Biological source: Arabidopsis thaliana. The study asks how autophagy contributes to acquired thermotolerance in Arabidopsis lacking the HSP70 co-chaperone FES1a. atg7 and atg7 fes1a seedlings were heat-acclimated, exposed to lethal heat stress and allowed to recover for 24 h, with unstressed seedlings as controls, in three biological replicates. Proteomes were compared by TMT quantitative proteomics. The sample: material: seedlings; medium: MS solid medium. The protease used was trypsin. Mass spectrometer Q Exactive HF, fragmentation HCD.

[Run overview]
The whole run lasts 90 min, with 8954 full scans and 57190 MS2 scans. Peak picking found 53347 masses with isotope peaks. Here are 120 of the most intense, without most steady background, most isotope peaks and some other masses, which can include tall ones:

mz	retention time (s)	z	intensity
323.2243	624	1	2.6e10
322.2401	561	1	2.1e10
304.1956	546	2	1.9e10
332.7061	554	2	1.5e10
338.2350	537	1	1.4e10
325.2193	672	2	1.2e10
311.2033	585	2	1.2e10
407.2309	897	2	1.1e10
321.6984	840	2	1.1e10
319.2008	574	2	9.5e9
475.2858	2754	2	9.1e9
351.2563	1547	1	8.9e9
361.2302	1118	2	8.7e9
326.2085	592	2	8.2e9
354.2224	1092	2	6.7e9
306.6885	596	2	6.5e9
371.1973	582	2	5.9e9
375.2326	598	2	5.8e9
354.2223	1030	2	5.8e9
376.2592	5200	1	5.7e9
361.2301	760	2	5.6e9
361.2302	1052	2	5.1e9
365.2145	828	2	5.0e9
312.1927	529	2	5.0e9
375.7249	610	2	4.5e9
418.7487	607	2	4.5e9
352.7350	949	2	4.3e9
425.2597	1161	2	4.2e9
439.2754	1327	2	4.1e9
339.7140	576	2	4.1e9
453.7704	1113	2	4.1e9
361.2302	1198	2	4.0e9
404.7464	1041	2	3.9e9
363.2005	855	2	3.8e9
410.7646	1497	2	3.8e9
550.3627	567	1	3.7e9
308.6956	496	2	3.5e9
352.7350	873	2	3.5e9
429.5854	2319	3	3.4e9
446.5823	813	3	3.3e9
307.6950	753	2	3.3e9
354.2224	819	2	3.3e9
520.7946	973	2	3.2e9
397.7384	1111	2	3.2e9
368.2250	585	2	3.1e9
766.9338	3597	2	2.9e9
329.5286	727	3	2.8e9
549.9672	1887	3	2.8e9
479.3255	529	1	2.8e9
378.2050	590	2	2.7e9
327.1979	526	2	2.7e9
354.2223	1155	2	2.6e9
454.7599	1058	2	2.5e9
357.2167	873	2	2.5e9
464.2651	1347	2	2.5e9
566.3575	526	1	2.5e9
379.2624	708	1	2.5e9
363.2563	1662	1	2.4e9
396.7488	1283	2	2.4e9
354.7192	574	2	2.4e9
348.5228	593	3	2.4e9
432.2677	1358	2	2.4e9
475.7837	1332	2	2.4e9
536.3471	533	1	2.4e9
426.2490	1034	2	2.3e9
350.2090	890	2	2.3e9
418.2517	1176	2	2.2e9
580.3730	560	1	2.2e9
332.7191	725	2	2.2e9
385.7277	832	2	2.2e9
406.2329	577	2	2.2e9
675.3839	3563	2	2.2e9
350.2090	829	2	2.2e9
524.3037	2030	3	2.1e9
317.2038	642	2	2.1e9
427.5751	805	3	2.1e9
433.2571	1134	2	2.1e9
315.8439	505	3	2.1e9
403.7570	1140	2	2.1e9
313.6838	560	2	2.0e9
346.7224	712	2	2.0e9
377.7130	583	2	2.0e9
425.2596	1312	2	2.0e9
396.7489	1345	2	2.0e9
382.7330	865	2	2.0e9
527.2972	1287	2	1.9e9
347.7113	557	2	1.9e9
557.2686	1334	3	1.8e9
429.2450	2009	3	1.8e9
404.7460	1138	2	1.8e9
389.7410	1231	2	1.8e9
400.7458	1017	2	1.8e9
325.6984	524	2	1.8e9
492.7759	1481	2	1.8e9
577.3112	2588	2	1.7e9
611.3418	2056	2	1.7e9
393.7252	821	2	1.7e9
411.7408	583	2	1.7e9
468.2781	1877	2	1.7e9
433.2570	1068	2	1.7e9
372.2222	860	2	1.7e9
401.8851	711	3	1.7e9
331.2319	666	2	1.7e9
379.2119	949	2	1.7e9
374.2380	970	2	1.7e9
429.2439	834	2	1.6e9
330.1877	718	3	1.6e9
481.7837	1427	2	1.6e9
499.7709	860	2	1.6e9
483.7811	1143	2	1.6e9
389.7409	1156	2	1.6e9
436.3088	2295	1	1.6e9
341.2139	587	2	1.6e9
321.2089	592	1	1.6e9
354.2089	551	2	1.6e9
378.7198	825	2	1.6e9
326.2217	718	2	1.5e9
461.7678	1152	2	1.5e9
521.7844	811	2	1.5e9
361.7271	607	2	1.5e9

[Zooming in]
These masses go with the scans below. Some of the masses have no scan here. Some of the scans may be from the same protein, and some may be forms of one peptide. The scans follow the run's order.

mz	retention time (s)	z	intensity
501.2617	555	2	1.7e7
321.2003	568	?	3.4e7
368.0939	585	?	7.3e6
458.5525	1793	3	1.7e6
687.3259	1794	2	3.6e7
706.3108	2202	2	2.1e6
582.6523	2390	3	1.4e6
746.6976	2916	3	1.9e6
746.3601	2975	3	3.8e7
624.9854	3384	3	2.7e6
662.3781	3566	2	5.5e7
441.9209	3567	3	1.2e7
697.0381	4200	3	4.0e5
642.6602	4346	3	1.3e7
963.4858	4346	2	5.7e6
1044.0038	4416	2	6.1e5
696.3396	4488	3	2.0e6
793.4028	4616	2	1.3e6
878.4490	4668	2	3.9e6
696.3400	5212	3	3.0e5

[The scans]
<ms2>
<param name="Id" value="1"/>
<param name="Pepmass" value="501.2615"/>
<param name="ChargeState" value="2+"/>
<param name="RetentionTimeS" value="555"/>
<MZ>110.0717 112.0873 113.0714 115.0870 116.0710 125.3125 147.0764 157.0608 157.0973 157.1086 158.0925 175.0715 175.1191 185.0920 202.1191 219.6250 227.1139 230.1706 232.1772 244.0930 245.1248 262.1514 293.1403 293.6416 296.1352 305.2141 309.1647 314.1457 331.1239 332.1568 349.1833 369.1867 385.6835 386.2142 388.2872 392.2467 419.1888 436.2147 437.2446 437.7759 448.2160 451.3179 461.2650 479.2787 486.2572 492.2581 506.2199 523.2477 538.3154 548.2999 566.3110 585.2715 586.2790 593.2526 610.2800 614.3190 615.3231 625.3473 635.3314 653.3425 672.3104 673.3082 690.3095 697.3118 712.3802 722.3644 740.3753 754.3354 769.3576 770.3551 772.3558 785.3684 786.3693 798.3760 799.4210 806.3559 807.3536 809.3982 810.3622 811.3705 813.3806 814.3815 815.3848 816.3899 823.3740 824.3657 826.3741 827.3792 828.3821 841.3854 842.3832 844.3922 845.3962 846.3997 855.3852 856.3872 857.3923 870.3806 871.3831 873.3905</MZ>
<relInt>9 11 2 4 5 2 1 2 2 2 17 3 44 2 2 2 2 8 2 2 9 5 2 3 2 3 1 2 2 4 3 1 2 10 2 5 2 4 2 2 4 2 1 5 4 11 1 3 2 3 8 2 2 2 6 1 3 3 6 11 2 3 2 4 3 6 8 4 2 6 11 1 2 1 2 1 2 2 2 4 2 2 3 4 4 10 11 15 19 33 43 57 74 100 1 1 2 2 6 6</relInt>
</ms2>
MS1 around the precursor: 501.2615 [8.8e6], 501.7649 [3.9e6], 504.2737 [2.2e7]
Interpreted peaks: 175.1191 [y1], 262.1514 [y2], 349.1833 [y3], 436.2147 [y4], 523.2477 [y5], 610.2800 [y6], 392.2467 [b1], 479.2787 [b2], 566.3110 [b3], 653.3425 [b4], 740.3753 [b5], 157.1086 [y1-H2O], 158.0925 [y1-NH3], 245.1248 [y2-NH3], 332.1568 [y3-NH3], 419.1888 [y4-NH3], 506.2199 [y5-NH3], 593.2526 [y6-NH3], 461.2650 [b2-H2O], 548.2999 [b3-H2O], 635.3314 [b4-H2O], 722.3644 [b5-H2O], 809.3982 [b6-H2O], 538.3154 [a3], 625.3473 [a4], 712.3802 [a5], 492.2581 [parent-H2O^2], 112.0873 [immonium R-NH3], 305.2141 [intact tag]
Call: [TMTpro]-SSSSSSR - 99%

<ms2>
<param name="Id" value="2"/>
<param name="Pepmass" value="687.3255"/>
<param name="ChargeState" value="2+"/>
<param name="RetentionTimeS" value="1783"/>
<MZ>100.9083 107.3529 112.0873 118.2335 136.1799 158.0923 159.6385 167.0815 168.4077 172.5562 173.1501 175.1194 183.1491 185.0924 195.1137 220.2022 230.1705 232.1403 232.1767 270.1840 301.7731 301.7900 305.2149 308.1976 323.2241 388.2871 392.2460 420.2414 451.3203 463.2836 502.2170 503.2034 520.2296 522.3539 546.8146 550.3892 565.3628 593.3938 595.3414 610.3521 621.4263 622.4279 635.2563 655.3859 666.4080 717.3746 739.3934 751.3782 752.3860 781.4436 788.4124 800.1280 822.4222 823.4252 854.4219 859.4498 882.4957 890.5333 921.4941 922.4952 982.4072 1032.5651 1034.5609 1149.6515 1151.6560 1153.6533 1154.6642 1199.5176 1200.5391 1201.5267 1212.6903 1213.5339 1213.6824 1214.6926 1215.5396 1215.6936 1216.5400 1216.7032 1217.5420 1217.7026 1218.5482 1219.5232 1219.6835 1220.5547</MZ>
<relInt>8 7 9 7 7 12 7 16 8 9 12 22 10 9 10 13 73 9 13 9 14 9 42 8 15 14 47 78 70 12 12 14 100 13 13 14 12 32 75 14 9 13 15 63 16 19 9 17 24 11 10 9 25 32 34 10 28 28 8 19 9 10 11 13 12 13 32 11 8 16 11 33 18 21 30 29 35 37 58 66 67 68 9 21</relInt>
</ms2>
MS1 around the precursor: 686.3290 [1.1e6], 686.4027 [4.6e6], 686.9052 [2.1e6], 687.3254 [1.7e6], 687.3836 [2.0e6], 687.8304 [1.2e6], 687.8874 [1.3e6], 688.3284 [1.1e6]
Interpreted peaks: 175.1194 [y1], 232.1403 [y2], 520.2296 [y4], 635.2563 [y5], 982.4072 [y8], 392.2460 [b1], 463.2836 [b2], 610.3521 [b3], 739.3934 [b4], 854.4219 [b5], 158.0923 [y1-NH3], 502.2170 [y4-H2O], 503.2034 [y4-NH3], 112.0873 [immonium R-NH3], 305.2149 [intact tag]
Call: [TMTpro]-SAFEDQC[Carbamidomethyl]GR - 99%

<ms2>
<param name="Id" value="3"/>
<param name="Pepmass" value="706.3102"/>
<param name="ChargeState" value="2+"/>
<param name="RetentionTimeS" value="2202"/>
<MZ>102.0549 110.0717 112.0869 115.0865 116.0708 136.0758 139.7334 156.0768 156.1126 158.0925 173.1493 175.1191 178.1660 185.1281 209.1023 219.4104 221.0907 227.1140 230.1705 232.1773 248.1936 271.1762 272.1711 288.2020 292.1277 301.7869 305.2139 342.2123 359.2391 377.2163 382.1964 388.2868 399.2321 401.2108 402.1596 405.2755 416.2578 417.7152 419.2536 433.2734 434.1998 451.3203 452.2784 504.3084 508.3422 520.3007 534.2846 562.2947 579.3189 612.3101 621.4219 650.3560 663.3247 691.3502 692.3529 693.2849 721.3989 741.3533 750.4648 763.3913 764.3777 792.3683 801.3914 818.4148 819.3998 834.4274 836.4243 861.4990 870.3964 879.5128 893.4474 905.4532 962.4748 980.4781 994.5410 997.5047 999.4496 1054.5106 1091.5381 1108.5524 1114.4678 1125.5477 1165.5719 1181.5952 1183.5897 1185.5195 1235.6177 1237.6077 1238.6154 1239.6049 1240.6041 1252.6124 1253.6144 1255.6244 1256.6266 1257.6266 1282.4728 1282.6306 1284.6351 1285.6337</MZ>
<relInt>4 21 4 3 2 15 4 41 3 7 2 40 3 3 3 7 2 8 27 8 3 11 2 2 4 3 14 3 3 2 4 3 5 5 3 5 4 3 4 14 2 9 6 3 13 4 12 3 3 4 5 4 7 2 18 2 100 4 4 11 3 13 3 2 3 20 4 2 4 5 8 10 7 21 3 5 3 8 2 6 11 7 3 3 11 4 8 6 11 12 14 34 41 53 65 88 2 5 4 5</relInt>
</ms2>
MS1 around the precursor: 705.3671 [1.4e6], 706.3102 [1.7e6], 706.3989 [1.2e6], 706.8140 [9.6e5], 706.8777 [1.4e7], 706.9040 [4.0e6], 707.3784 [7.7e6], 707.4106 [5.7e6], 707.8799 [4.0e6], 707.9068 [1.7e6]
Interpreted peaks: 156.0768 [y1], 227.1140 [y2], 452.2784 [b1], 612.3101 [b2], 741.3533 [b3], 870.3964 [b4], 999.4496 [b5], 1114.4678 [b6], 1185.5195 [b7], 209.1023 [y2-H2O], 102.0549 [immonium E], 110.0717 [immonium H], 305.2139 [intact tag]
Call: [TMTpro]-FC[Carbamidomethyl]EEEDAAH - 90%
Likely also present: [TMTpro]-QSGDAAYGALR, 2+, precursor 706.87. Ions: 175.1191 [y1], 288.2020 [y2], 359.2391 [y3], 520.3007 [b2], 692.3529 [b4], 721.3989 [y7], 763.3913 [b5], 834.4274 [b6], 836.4243 [y8], 893.4474 [y9], 980.4781 [y10], 1054.5106 [b8], 1125.5477 [b9]

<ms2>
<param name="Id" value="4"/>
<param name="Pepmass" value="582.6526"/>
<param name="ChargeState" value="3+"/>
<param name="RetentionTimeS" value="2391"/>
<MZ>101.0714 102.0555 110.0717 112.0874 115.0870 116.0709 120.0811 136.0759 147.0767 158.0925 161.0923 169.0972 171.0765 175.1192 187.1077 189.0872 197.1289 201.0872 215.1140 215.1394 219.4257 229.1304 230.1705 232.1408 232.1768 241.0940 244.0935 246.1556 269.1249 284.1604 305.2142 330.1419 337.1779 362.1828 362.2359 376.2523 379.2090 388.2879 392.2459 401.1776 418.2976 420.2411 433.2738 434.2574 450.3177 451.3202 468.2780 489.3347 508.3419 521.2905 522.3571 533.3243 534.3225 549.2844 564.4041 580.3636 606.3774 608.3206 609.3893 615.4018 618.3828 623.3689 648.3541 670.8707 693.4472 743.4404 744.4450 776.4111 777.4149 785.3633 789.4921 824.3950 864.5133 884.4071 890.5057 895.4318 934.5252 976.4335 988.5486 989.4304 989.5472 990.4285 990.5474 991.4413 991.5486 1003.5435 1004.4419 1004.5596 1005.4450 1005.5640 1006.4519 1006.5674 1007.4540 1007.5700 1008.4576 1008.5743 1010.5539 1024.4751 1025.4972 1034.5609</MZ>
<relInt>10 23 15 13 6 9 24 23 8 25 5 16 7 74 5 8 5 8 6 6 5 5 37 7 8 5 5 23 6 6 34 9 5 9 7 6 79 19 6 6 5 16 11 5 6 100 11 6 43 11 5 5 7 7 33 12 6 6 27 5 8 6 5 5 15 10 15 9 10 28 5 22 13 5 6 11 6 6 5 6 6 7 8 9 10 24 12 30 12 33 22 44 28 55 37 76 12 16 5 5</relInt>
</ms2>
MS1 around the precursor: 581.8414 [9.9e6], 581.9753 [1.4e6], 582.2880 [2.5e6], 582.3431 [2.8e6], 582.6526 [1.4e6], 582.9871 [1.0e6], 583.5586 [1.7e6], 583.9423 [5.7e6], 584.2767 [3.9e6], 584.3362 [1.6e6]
Interpreted peaks: 451.3202 [y1], 508.3419 [y2], 609.3893 [y3], 392.2459 [b1], 521.2905 [b2], 608.3206 [b3], 824.3950 [b5], 895.4318 [b6], 1024.4751 [b7], 102.0555 [immonium E], 305.2142 [intact tag]
Call: [TMTpro]-SESTDAEITGK[TMTpro] - 99%

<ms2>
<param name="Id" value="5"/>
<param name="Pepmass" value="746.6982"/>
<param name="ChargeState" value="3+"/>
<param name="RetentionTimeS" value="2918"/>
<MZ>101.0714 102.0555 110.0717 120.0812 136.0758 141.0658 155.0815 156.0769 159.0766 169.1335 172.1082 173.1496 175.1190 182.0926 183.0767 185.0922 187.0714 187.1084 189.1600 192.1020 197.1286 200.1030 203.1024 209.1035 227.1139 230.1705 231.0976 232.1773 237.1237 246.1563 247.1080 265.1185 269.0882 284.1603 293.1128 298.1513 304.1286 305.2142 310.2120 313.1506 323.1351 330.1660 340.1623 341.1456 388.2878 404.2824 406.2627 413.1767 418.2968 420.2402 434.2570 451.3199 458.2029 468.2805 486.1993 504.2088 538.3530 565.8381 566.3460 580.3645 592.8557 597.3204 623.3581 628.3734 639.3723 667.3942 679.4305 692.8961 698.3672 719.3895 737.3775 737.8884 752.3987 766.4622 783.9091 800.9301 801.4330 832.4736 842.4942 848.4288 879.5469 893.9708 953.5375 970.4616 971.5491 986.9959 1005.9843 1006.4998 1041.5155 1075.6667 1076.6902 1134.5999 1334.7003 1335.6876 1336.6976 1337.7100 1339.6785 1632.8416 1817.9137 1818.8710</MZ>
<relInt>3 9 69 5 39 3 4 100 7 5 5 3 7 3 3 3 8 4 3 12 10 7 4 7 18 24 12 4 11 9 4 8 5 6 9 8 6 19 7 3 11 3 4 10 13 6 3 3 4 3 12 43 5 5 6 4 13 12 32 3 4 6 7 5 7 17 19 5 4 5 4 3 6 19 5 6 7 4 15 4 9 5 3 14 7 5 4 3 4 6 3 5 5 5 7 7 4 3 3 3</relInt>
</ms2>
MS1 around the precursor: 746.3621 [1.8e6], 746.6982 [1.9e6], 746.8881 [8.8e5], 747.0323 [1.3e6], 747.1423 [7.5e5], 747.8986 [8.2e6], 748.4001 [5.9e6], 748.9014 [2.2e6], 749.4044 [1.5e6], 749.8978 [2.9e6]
Interpreted peaks: 156.0769 [y1], 227.1139 [y2], 298.1513 [y3], 413.1767 [y4], 434.2570 [b1], 597.3204 [b2], 698.3672 [b3], 565.8381 [b4^2], 639.3723 [b5^2], 719.3895 [b6^2], 783.9091 [b7^2], 848.4288 [b8^2], 970.4616 [b10^2], 1005.9843 [b11^2], 209.1035 [y2-H2O], 406.2627 [a1], 102.0555 [immonium E], 110.0717 [immonium H], 120.0812 [immonium F], 136.0758 [immonium Y], 305.2142 [intact tag]
Call: [TMTpro]-EYTK[TMTpro]FC[Carbamidomethyl]EEEDAAH via the M+1 peak - 99%

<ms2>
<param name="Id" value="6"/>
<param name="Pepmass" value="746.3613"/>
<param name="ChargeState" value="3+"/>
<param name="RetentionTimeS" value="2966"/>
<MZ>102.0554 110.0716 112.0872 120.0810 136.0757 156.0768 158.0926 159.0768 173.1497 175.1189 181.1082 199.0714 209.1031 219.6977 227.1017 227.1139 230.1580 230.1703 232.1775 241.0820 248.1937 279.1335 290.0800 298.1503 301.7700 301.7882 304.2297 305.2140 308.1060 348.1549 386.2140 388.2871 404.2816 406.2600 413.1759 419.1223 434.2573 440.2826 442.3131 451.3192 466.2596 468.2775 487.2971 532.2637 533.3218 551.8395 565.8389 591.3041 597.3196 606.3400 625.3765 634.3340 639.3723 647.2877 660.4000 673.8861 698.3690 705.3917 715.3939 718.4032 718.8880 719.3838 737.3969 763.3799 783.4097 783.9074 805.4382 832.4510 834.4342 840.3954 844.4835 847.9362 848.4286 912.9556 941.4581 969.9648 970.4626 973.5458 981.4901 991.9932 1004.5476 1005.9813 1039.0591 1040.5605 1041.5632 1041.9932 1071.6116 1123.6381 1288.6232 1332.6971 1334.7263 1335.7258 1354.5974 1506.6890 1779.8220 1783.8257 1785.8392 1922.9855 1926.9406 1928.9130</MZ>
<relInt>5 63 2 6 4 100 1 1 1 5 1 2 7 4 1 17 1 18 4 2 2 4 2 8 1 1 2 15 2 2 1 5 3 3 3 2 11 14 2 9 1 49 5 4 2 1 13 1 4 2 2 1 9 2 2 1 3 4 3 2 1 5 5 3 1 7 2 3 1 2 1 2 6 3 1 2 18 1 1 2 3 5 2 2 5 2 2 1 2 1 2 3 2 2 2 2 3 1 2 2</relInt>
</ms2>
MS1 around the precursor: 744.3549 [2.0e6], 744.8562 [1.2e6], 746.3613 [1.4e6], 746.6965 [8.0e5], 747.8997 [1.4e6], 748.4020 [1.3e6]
Interpreted peaks: 156.0768 [y1], 227.1139 [y2], 298.1503 [y3], 413.1759 [y4], 434.2573 [b1], 597.3196 [b2], 698.3690 [b3], 565.8389 [b4^2], 639.3723 [b5^2], 719.3838 [b6^2], 783.9074 [b7^2], 848.4286 [b8^2], 912.9556 [b9^2], 970.4626 [b10^2], 1005.9813 [b11^2], 209.1031 [y2-H2O], 406.2600 [a1], 290.0800 [internal C[Carbamidomethyl]E], 308.1060 [internal FC[Carbamidomethyl]], 419.1223 [internal C[Carbamidomethyl]EE], 844.4835 [internal YTK[TMTpro]F], 102.0554 [immonium E], 110.0716 [immonium H], 120.0810 [immonium F], 136.0757 [immonium Y], 305.2140 [intact tag]
Call: [TMTpro]-EYTK[TMTpro]FC[Carbamidomethyl]EEEDAAH - 99%
Likely also present: [TMTpro]-EAEEFAEEDK[TMTpro]K[TMTpro], 3+, precursor 746.41. Ions: 451.3192 [y1], 634.3340 [b3], 763.3799 [b4], 981.4901 [b6], 1354.5974 [b9]

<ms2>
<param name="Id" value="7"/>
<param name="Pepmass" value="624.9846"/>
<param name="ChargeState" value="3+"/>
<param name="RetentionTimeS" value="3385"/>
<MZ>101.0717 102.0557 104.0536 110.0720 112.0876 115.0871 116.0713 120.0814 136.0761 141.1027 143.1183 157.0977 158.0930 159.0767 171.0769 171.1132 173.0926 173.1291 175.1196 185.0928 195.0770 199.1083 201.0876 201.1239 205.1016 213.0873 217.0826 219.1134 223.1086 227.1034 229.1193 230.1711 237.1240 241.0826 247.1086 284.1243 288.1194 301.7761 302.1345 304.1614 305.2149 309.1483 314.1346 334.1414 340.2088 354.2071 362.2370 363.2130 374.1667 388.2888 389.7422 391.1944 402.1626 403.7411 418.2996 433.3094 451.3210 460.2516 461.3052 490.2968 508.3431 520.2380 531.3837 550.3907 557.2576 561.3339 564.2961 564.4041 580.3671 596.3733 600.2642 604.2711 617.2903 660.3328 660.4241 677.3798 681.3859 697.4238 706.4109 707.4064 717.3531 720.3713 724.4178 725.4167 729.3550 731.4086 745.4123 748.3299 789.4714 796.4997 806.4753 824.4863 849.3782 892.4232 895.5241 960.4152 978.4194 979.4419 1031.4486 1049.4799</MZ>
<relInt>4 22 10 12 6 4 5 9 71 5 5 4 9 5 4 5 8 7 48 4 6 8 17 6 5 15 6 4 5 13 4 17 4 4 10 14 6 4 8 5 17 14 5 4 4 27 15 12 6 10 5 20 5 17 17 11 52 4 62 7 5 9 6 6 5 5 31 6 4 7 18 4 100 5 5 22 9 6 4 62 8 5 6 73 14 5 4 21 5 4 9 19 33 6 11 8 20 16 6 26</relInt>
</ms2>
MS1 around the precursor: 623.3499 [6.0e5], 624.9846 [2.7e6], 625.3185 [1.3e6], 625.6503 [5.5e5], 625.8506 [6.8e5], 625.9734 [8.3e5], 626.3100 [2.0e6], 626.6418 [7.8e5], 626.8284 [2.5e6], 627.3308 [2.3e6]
Interpreted peaks: 175.1196 [y1], 304.1614 [y2], 391.1944 [y3], 520.2380 [y4], 617.2903 [y5], 309.1483 [y5^2], 748.3299 [y6], 849.3782 [y7], 978.4194 [y8], 362.2370 [b1], 461.3052 [b2], 725.4167 [b4], 824.4863 [b5], 895.5241 [b6], 158.0930 [y1-NH3], 374.1667 [y3-NH3], 600.2642 [y5-NH3], 960.4152 [y8-H2O], 1031.4486 [y9-H2O], 707.4064 [b4-H2O], 806.4753 [b5-H2O], 433.3094 [a2], 596.3733 [a3], 697.4238 [a4], 143.1183 [internal VA-CO], 171.1132 [internal VA], 173.0926 [internal AE-CO], 173.1291 [internal TV-CO], 199.1083 [internal PE-CO], 201.0876 [internal AE], 201.1239 [internal TV], 217.0826 [internal ES], 227.1034 [internal PE], 284.1243 [internal AET-H2O], 302.1345 [internal AET], 314.1346 [internal PES], 102.0557 [immonium E], 104.0536 [immonium M], 112.0876 [immonium R-NH3], 136.0761 [immonium Y], 305.2149 [intact tag]
Call: [TMTpro]-GVYTVAETMPESER - 99%

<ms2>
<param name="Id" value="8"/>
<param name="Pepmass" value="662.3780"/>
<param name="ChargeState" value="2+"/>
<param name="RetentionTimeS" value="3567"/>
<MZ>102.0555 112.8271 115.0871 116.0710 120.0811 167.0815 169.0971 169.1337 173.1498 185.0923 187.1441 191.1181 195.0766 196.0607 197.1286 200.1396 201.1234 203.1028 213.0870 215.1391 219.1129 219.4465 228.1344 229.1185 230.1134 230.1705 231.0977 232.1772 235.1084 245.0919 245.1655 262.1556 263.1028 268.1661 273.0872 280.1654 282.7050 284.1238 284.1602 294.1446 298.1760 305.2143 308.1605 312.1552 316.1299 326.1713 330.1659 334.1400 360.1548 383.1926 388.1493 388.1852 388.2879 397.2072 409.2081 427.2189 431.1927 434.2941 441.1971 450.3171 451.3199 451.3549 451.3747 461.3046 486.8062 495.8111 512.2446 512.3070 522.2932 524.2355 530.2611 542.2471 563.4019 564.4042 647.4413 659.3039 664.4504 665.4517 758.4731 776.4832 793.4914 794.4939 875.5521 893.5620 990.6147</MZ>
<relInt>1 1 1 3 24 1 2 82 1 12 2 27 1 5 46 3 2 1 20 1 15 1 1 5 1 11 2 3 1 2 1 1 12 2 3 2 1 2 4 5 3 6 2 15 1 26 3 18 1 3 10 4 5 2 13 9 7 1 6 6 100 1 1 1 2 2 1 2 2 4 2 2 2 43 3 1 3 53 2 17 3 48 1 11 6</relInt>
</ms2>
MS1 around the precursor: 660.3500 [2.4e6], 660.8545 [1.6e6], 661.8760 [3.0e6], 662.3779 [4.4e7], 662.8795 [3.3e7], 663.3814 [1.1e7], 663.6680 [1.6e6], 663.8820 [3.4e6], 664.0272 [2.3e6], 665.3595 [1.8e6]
Interpreted peaks: 451.3199 [y1], 564.4042 [y2], 665.4517 [y3], 794.4939 [y4], 893.5620 [y5], 990.6147 [y6], 495.8111 [y6^2], 219.1129 [b2], 334.1400 [b3], 431.1927 [b4], 530.2611 [b5], 659.3039 [b6], 434.2941 [y1-NH3], 647.4413 [y3-H2O], 776.4832 [y4-H2O], 875.5521 [y5-H2O], 486.8062 [y6-H2O^2], 316.1299 [b3-H2O], 191.1181 [a2], 169.1337 [internal PV-CO], 185.0923 [internal DP-CO], 187.1441 [internal TI-CO], 197.1286 [internal PV], 201.1234 [internal VE-CO], 203.1028 [internal ET-CO], 213.0870 [internal DP], 215.1391 [internal TI], 229.1185 [internal VE], 231.0977 [internal ET], 235.1084 [internal FD-CO], 263.1028 [internal FD], 308.1605 [internal PVE-H2O], 312.1552 [internal DPV], 326.1713 [internal PVE], 330.1659 [internal VET], 360.1548 [internal FDP], 427.2189 [internal PVET], 441.1971 [internal DPVE], 102.0555 [immonium E], 120.0811 [immonium F], 305.2143 [intact tag]
Call: AFDPVETIK[TMTpro] - 99%

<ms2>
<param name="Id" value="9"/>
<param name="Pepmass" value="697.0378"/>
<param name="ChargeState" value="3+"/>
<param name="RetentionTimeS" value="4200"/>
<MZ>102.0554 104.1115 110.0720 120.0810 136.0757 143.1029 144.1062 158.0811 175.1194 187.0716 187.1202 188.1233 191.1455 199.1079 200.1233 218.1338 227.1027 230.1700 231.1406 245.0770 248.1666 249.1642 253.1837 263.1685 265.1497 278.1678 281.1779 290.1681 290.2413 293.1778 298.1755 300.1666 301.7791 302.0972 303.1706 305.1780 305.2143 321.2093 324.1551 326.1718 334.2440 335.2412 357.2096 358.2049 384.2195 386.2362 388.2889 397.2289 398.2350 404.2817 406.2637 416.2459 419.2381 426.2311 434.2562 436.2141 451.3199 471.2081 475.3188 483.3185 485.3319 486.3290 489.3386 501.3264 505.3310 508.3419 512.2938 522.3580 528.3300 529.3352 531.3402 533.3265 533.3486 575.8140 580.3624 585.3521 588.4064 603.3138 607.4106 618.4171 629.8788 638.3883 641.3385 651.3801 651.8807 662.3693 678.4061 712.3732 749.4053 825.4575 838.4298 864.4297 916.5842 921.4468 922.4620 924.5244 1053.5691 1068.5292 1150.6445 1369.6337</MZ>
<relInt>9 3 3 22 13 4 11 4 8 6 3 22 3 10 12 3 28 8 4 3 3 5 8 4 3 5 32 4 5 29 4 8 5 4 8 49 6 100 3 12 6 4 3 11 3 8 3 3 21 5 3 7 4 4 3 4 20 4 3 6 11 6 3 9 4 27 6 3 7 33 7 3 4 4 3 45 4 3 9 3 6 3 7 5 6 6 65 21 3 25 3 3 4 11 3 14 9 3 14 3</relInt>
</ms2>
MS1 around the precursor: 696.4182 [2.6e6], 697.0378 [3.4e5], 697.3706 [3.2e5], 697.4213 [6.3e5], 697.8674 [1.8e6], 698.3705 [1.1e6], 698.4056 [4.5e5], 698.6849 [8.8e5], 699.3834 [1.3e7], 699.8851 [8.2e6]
Interpreted peaks: 451.3199 [y1], 508.3419 [y2], 607.4106 [y3], 434.2562 [b1], 533.3265 [b2], 662.3693 [b3], 749.4053 [b4], 864.4297 [b5], 921.4468 [b6], 1068.5292 [b7], 1150.6445 [y8-H2O], 406.2637 [a1], 505.3310 [a2], 102.0554 [immonium E], 120.0810 [immonium F], 305.2143 [intact tag]
Call: [TMTpro]-EVESDGFGEDLVGK[TMTpro] - 90%

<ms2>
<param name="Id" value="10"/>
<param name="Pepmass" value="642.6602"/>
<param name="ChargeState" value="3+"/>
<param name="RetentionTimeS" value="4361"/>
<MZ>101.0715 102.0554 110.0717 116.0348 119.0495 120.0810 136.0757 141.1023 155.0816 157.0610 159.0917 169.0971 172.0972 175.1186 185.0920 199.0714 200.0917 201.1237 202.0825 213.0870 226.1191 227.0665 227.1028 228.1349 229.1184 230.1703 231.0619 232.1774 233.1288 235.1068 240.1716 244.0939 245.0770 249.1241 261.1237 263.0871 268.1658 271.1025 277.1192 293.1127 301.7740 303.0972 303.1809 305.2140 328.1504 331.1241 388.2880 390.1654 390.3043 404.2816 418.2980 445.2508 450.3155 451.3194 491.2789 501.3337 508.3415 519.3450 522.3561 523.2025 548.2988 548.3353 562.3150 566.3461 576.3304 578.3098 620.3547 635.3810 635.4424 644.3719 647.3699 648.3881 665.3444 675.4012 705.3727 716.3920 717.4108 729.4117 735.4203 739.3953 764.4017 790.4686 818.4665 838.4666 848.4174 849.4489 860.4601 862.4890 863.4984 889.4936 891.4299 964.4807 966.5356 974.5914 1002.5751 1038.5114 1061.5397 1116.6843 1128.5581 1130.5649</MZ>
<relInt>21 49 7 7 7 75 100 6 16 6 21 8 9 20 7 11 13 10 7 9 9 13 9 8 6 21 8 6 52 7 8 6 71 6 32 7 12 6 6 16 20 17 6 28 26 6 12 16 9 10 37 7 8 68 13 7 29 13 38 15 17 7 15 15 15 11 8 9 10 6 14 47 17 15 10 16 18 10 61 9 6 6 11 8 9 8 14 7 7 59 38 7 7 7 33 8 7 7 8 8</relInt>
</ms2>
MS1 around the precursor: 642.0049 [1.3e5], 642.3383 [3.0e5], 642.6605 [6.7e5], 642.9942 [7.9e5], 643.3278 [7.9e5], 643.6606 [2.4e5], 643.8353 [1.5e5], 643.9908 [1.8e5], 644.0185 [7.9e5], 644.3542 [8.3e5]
Interpreted peaks: 263.0871 [y2], 523.2025 [y4], 418.2980 [b1], 519.3450 [b2], 648.3881 [b3], 735.4203 [b4], 889.4936 [b6], 1002.5751 [b7], 116.0348 [y1-H2O], 245.0770 [y2-H2O], 501.3337 [b2-H2O], 717.4108 [b4-H2O], 390.3043 [a1], 268.1658 [internal PGL], 390.1654 [internal PYE], 102.0554 [immonium E], 136.0757 [immonium Y], 305.2140 [intact tag]
Call: [TMTpro]-LTESPGLINSSPYED - 99%

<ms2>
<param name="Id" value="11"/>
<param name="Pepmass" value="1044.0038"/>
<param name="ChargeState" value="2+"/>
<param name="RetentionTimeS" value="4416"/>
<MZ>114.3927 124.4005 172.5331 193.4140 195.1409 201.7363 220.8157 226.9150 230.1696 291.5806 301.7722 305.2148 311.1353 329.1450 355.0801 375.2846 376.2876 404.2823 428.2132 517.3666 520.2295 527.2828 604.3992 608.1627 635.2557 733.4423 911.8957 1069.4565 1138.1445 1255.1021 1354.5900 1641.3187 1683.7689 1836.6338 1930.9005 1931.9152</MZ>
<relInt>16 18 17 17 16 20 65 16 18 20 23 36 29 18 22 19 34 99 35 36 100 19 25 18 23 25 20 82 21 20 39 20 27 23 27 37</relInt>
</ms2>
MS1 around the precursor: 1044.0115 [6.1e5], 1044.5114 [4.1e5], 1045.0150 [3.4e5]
Interpreted peaks: 520.2295 [y4], 635.2557 [y5], 404.2823 [b1], 517.3666 [b2], 604.3992 [b3], 733.4423 [b4], 376.2876 [a1], 305.2148 [intact tag]
Call: [TMTpro]-VISELGDSAFEDQC[Carbamidomethyl]GR - 90%

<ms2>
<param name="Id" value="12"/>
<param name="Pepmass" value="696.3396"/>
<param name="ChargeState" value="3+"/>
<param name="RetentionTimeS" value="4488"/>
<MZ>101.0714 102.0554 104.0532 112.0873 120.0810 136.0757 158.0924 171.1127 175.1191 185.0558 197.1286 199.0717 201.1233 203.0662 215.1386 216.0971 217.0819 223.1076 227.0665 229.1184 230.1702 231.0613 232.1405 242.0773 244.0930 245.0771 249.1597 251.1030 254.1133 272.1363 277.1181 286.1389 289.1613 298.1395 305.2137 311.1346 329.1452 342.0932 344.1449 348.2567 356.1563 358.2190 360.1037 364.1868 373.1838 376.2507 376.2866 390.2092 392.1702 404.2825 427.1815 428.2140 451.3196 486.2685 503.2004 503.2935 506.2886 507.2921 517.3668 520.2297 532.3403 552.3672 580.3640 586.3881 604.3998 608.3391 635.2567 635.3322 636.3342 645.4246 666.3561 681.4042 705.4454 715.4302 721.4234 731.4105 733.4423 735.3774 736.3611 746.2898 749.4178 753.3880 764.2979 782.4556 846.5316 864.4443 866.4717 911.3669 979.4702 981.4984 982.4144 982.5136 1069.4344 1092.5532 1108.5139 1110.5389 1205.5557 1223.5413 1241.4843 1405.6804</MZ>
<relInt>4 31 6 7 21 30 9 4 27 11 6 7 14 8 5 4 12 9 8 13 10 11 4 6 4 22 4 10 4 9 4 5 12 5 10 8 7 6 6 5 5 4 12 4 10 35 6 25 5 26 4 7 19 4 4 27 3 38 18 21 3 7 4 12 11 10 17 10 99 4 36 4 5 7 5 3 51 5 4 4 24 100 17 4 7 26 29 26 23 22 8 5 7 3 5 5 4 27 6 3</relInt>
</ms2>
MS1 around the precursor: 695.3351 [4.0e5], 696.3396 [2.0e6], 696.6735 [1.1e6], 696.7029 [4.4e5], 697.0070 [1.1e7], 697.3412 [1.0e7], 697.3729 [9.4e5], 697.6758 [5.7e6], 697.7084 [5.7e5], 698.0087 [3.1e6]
Same neutral mass as scan 11, in a different charge state. Shared peaks include that scan's b1, b2, b3, b4, y4 and y5.
Interpreted peaks: 175.1191 [y1], 232.1405 [y2], 392.1702 [y3], 520.2297 [y4], 635.2567 [y5], 764.2979 [y6], 911.3669 [y7], 1069.4344 [y9], 1241.4843 [y11], 404.2825 [b1], 517.3668 [b2], 604.3998 [b3], 733.4423 [b4], 846.5316 [b5], 158.0924 [y1-NH3], 503.2004 [y4-NH3], 746.2898 [y6-H2O], 586.3881 [b3-H2O], 715.4302 [b4-H2O], 376.2866 [a1], 705.4454 [a4], 286.1389 [internal LGD], 101.0714 [immonium Q], 102.0554 [immonium E], 112.0873 [immonium R-NH3], 120.0810 [immonium F], 305.2137 [intact tag]
Call: [TMTpro]-VISELGDSAFEDQC[Carbamidomethyl]GR - 99%
Likely also present: [TMTpro]-AMELDDEDISYLTNR, 3+, precursor 697.01. Ions: 289.1613 [y2], 390.2092 [y3], 503.2935 [y4], 507.2921 [b2], 636.3342 [b3], 666.3561 [y5], 749.4178 [b4], 753.3880 [y6], 864.4443 [b5], 866.4717 [y7], 979.4702 [b6], 981.4984 [y8], 1108.5139 [b7], 1110.5389 [y9], 1223.5413 [b8]

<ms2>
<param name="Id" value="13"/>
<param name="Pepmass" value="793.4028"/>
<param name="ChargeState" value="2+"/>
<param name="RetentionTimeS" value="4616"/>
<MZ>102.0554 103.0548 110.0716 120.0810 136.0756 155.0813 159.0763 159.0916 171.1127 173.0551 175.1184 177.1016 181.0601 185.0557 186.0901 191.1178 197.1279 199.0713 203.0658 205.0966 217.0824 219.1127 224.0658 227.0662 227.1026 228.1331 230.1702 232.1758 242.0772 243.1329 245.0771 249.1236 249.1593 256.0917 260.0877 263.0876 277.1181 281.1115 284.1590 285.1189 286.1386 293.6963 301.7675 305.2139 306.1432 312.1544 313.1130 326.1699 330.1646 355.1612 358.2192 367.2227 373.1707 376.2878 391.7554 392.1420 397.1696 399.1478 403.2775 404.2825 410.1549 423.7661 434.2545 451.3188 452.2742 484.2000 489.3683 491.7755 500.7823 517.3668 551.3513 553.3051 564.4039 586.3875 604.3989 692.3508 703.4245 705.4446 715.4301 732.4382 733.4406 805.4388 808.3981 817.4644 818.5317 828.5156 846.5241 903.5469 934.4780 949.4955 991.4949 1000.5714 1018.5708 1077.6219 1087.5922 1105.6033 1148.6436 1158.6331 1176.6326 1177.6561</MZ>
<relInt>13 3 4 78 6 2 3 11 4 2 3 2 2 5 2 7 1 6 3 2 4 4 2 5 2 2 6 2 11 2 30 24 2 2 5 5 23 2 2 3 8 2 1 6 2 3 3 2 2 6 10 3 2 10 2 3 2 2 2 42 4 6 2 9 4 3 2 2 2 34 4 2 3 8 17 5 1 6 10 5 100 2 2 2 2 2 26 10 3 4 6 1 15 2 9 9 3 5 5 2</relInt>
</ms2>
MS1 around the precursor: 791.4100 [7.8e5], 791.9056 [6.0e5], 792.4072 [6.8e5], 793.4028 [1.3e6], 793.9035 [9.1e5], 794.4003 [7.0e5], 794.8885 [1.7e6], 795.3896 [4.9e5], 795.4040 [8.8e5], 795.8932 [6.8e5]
Compared with scan 11, this peptide measures about 501.20 Da lighter. Shared peaks include scan 11's b1, b2, b3 and b4.
Interpreted peaks: 263.0876 [y2], 410.1549 [y3], 404.2825 [b1], 517.3668 [b2], 604.3989 [b3], 733.4406 [b4], 846.5241 [b5], 903.5469 [b6], 1018.5708 [b7], 1105.6033 [b8], 1176.6326 [b9], 245.0771 [y2-H2O], 392.1420 [y3-H2O], 586.3875 [b3-H2O], 715.4301 [b4-H2O], 828.5156 [b5-H2O], 1000.5714 [b7-H2O], 1087.5922 [b8-H2O], 1158.6331 [b9-H2O], 376.2878 [a1], 489.3683 [a2], 705.4446 [a4], 818.5317 [a5], 1148.6436 [a9], 159.0763 [internal SA], 171.1127 [internal LG], 173.0551 [internal GD], 185.0557 [internal DS-H2O], 191.1178 [internal AF-CO], 199.0713 [internal SE-H2O], 203.0658 [internal DS], 217.0824 [internal SE], 219.1127 [internal AF], 242.0772 [internal GDS-H2O], 243.1329 [internal EL], 249.1236 [internal FE-CO], 260.0877 [internal GDS], 277.1181 [internal FE], 286.1386 [internal LGD], 306.1432 [internal SAF], 312.1544 [internal ISE-H2O], 330.1646 [internal ISE], 373.1707 [internal LGDS], 102.0554 [immonium E], 120.0810 [immonium F], 305.2139 [intact tag]
Call: [TMTpro]-VISELGDSAFED - 99%

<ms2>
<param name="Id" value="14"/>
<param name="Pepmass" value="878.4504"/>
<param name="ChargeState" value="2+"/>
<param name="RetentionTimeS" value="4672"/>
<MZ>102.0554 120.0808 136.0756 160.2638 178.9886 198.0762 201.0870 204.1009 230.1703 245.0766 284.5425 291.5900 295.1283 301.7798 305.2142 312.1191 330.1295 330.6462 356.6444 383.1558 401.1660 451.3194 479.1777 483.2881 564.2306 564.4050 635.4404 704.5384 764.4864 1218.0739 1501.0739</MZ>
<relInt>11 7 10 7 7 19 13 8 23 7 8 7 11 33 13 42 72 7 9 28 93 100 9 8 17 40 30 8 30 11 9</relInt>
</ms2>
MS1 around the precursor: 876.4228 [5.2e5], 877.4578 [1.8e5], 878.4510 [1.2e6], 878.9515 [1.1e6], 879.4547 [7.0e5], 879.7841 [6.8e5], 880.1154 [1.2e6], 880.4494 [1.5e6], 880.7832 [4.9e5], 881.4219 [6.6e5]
Interpreted peaks: 451.3194 [y1], 564.4050 [y2], 635.4404 [y3], 764.4864 [y4], 201.0870 [b2], 330.1295 [b3], 401.1660 [b4], 564.2306 [b5], 312.1191 [b3-H2O], 383.1558 [b4-H2O], 245.0766 [internal DE], 479.1777 [internal EAYD], 102.0554 [immonium E], 136.0756 [immonium Y], 305.2142 [intact tag]
Call: [Acetyl]-GTEAYDEAIEALK[TMTpro] - 99%

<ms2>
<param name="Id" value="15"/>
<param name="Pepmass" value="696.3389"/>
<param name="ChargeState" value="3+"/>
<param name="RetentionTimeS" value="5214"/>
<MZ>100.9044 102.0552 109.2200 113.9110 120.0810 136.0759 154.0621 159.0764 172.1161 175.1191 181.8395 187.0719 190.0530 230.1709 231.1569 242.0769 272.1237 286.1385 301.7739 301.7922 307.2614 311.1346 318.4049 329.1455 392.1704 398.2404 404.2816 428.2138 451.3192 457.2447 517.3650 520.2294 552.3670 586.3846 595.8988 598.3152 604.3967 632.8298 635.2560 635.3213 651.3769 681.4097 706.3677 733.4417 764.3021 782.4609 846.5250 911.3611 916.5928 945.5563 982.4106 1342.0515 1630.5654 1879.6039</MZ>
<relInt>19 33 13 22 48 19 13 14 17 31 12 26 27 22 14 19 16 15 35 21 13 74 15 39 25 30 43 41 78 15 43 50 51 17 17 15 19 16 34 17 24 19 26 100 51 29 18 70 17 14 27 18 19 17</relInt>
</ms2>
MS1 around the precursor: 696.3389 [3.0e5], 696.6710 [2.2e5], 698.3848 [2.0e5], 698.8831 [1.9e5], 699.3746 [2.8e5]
The same neutral mass as scan 11, in a different charge state, but 13 min later. Recurring here: that scan's b1, b2, b3, b4, y4 and y5.
Interpreted peaks: 175.1191 [y1], 392.1704 [y3], 520.2294 [y4], 635.2560 [y5], 764.3021 [y6], 911.3611 [y7], 982.4106 [y8], 404.2816 [b1], 517.3650 [b2], 604.3967 [b3], 733.4417 [b4], 846.5250 [b5], 586.3846 [b3-H2O], 286.1385 [internal LGD], 102.0552 [immonium E], 120.0810 [immonium F]
Call: [TMTpro]-VISELGDSAFEDQC[Carbamidomethyl]GR - 99%

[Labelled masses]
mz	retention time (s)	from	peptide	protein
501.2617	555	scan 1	[TMTpro]-SSSSSSR	BCA1 (or a close relative)
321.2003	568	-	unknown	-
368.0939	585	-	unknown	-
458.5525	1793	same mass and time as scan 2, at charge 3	[TMTpro]-SAFEDQC[Carbamidomethyl]GR	BCA1 (or a close relative)
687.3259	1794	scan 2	[TMTpro]-SAFEDQC[Carbamidomethyl]GR	BCA1 (or a close relative)
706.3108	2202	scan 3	[TMTpro]-FC[Carbamidomethyl]EEEDAAH	GDH3 (or a close relative)
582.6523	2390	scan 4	[TMTpro]-SESTDAEITGK[TMTpro]	PDS5D
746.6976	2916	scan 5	[TMTpro]-EYTK[TMTpro]FC[Carbamidomethyl]EEEDAAH via the M+1 peak	GDH3 (or a close relative)
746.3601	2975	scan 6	[TMTpro]-EYTK[TMTpro]FC[Carbamidomethyl]EEEDAAH	GDH3 (or a close relative)
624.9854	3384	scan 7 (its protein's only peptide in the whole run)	[TMTpro]-GVYTVAETMPESER	AT1g27100/T7N9_16 (Q94EJ3) (rests on one peptide)
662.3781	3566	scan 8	AFDPVETIK[TMTpro]	BCA1
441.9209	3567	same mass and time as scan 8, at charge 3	AFDPVETIK[TMTpro]	BCA1
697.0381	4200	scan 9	[TMTpro]-EVESDGFGEDLVGK[TMTpro]	PDS5D
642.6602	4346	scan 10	[TMTpro]-LTESPGLINSSPYED	GDH3 (or a close relative)
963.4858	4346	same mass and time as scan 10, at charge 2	[TMTpro]-LTESPGLINSSPYED	GDH3 (or a close relative)
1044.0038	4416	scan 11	[TMTpro]-VISELGDSAFEDQC[Carbamidomethyl]GR	BCA1
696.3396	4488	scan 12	[TMTpro]-VISELGDSAFEDQC[Carbamidomethyl]GR	BCA1
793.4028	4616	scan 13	[TMTpro]-VISELGDSAFED	BCA1
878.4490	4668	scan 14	[Acetyl]-GTEAYDEAIEALK[TMTpro]	BCA1
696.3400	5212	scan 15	[TMTpro]-VISELGDSAFEDQC[Carbamidomethyl]GR	BCA1

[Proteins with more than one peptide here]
- Scans 1, 2, 8, 11, 12, 13, 14 and 15: 6 peptides of Beta carbonic anhydrase 1, chloroplastic (BCA1, P27140). These scans cover residues 45-51, 79-91, 125-133 and 264-279 of its 347 residues. 2 of the peptides could also come from a close relative.
- Scans 3, 5, 6 and 10: 3 peptides of Glycine cleavage system H protein 3, mitochondrial (GDH3, Q9LQL0). These scans cover residues 118-132 and 154-166 of its 166 residues. Each could also come from a close relative.
- Scans 4 and 9: 2 peptides of Sister chromatid cohesion protein PDS5 homolog D (PDS5D, A8MRD9). These scans cover residues 326-336 and 548-561 of its 826 residues.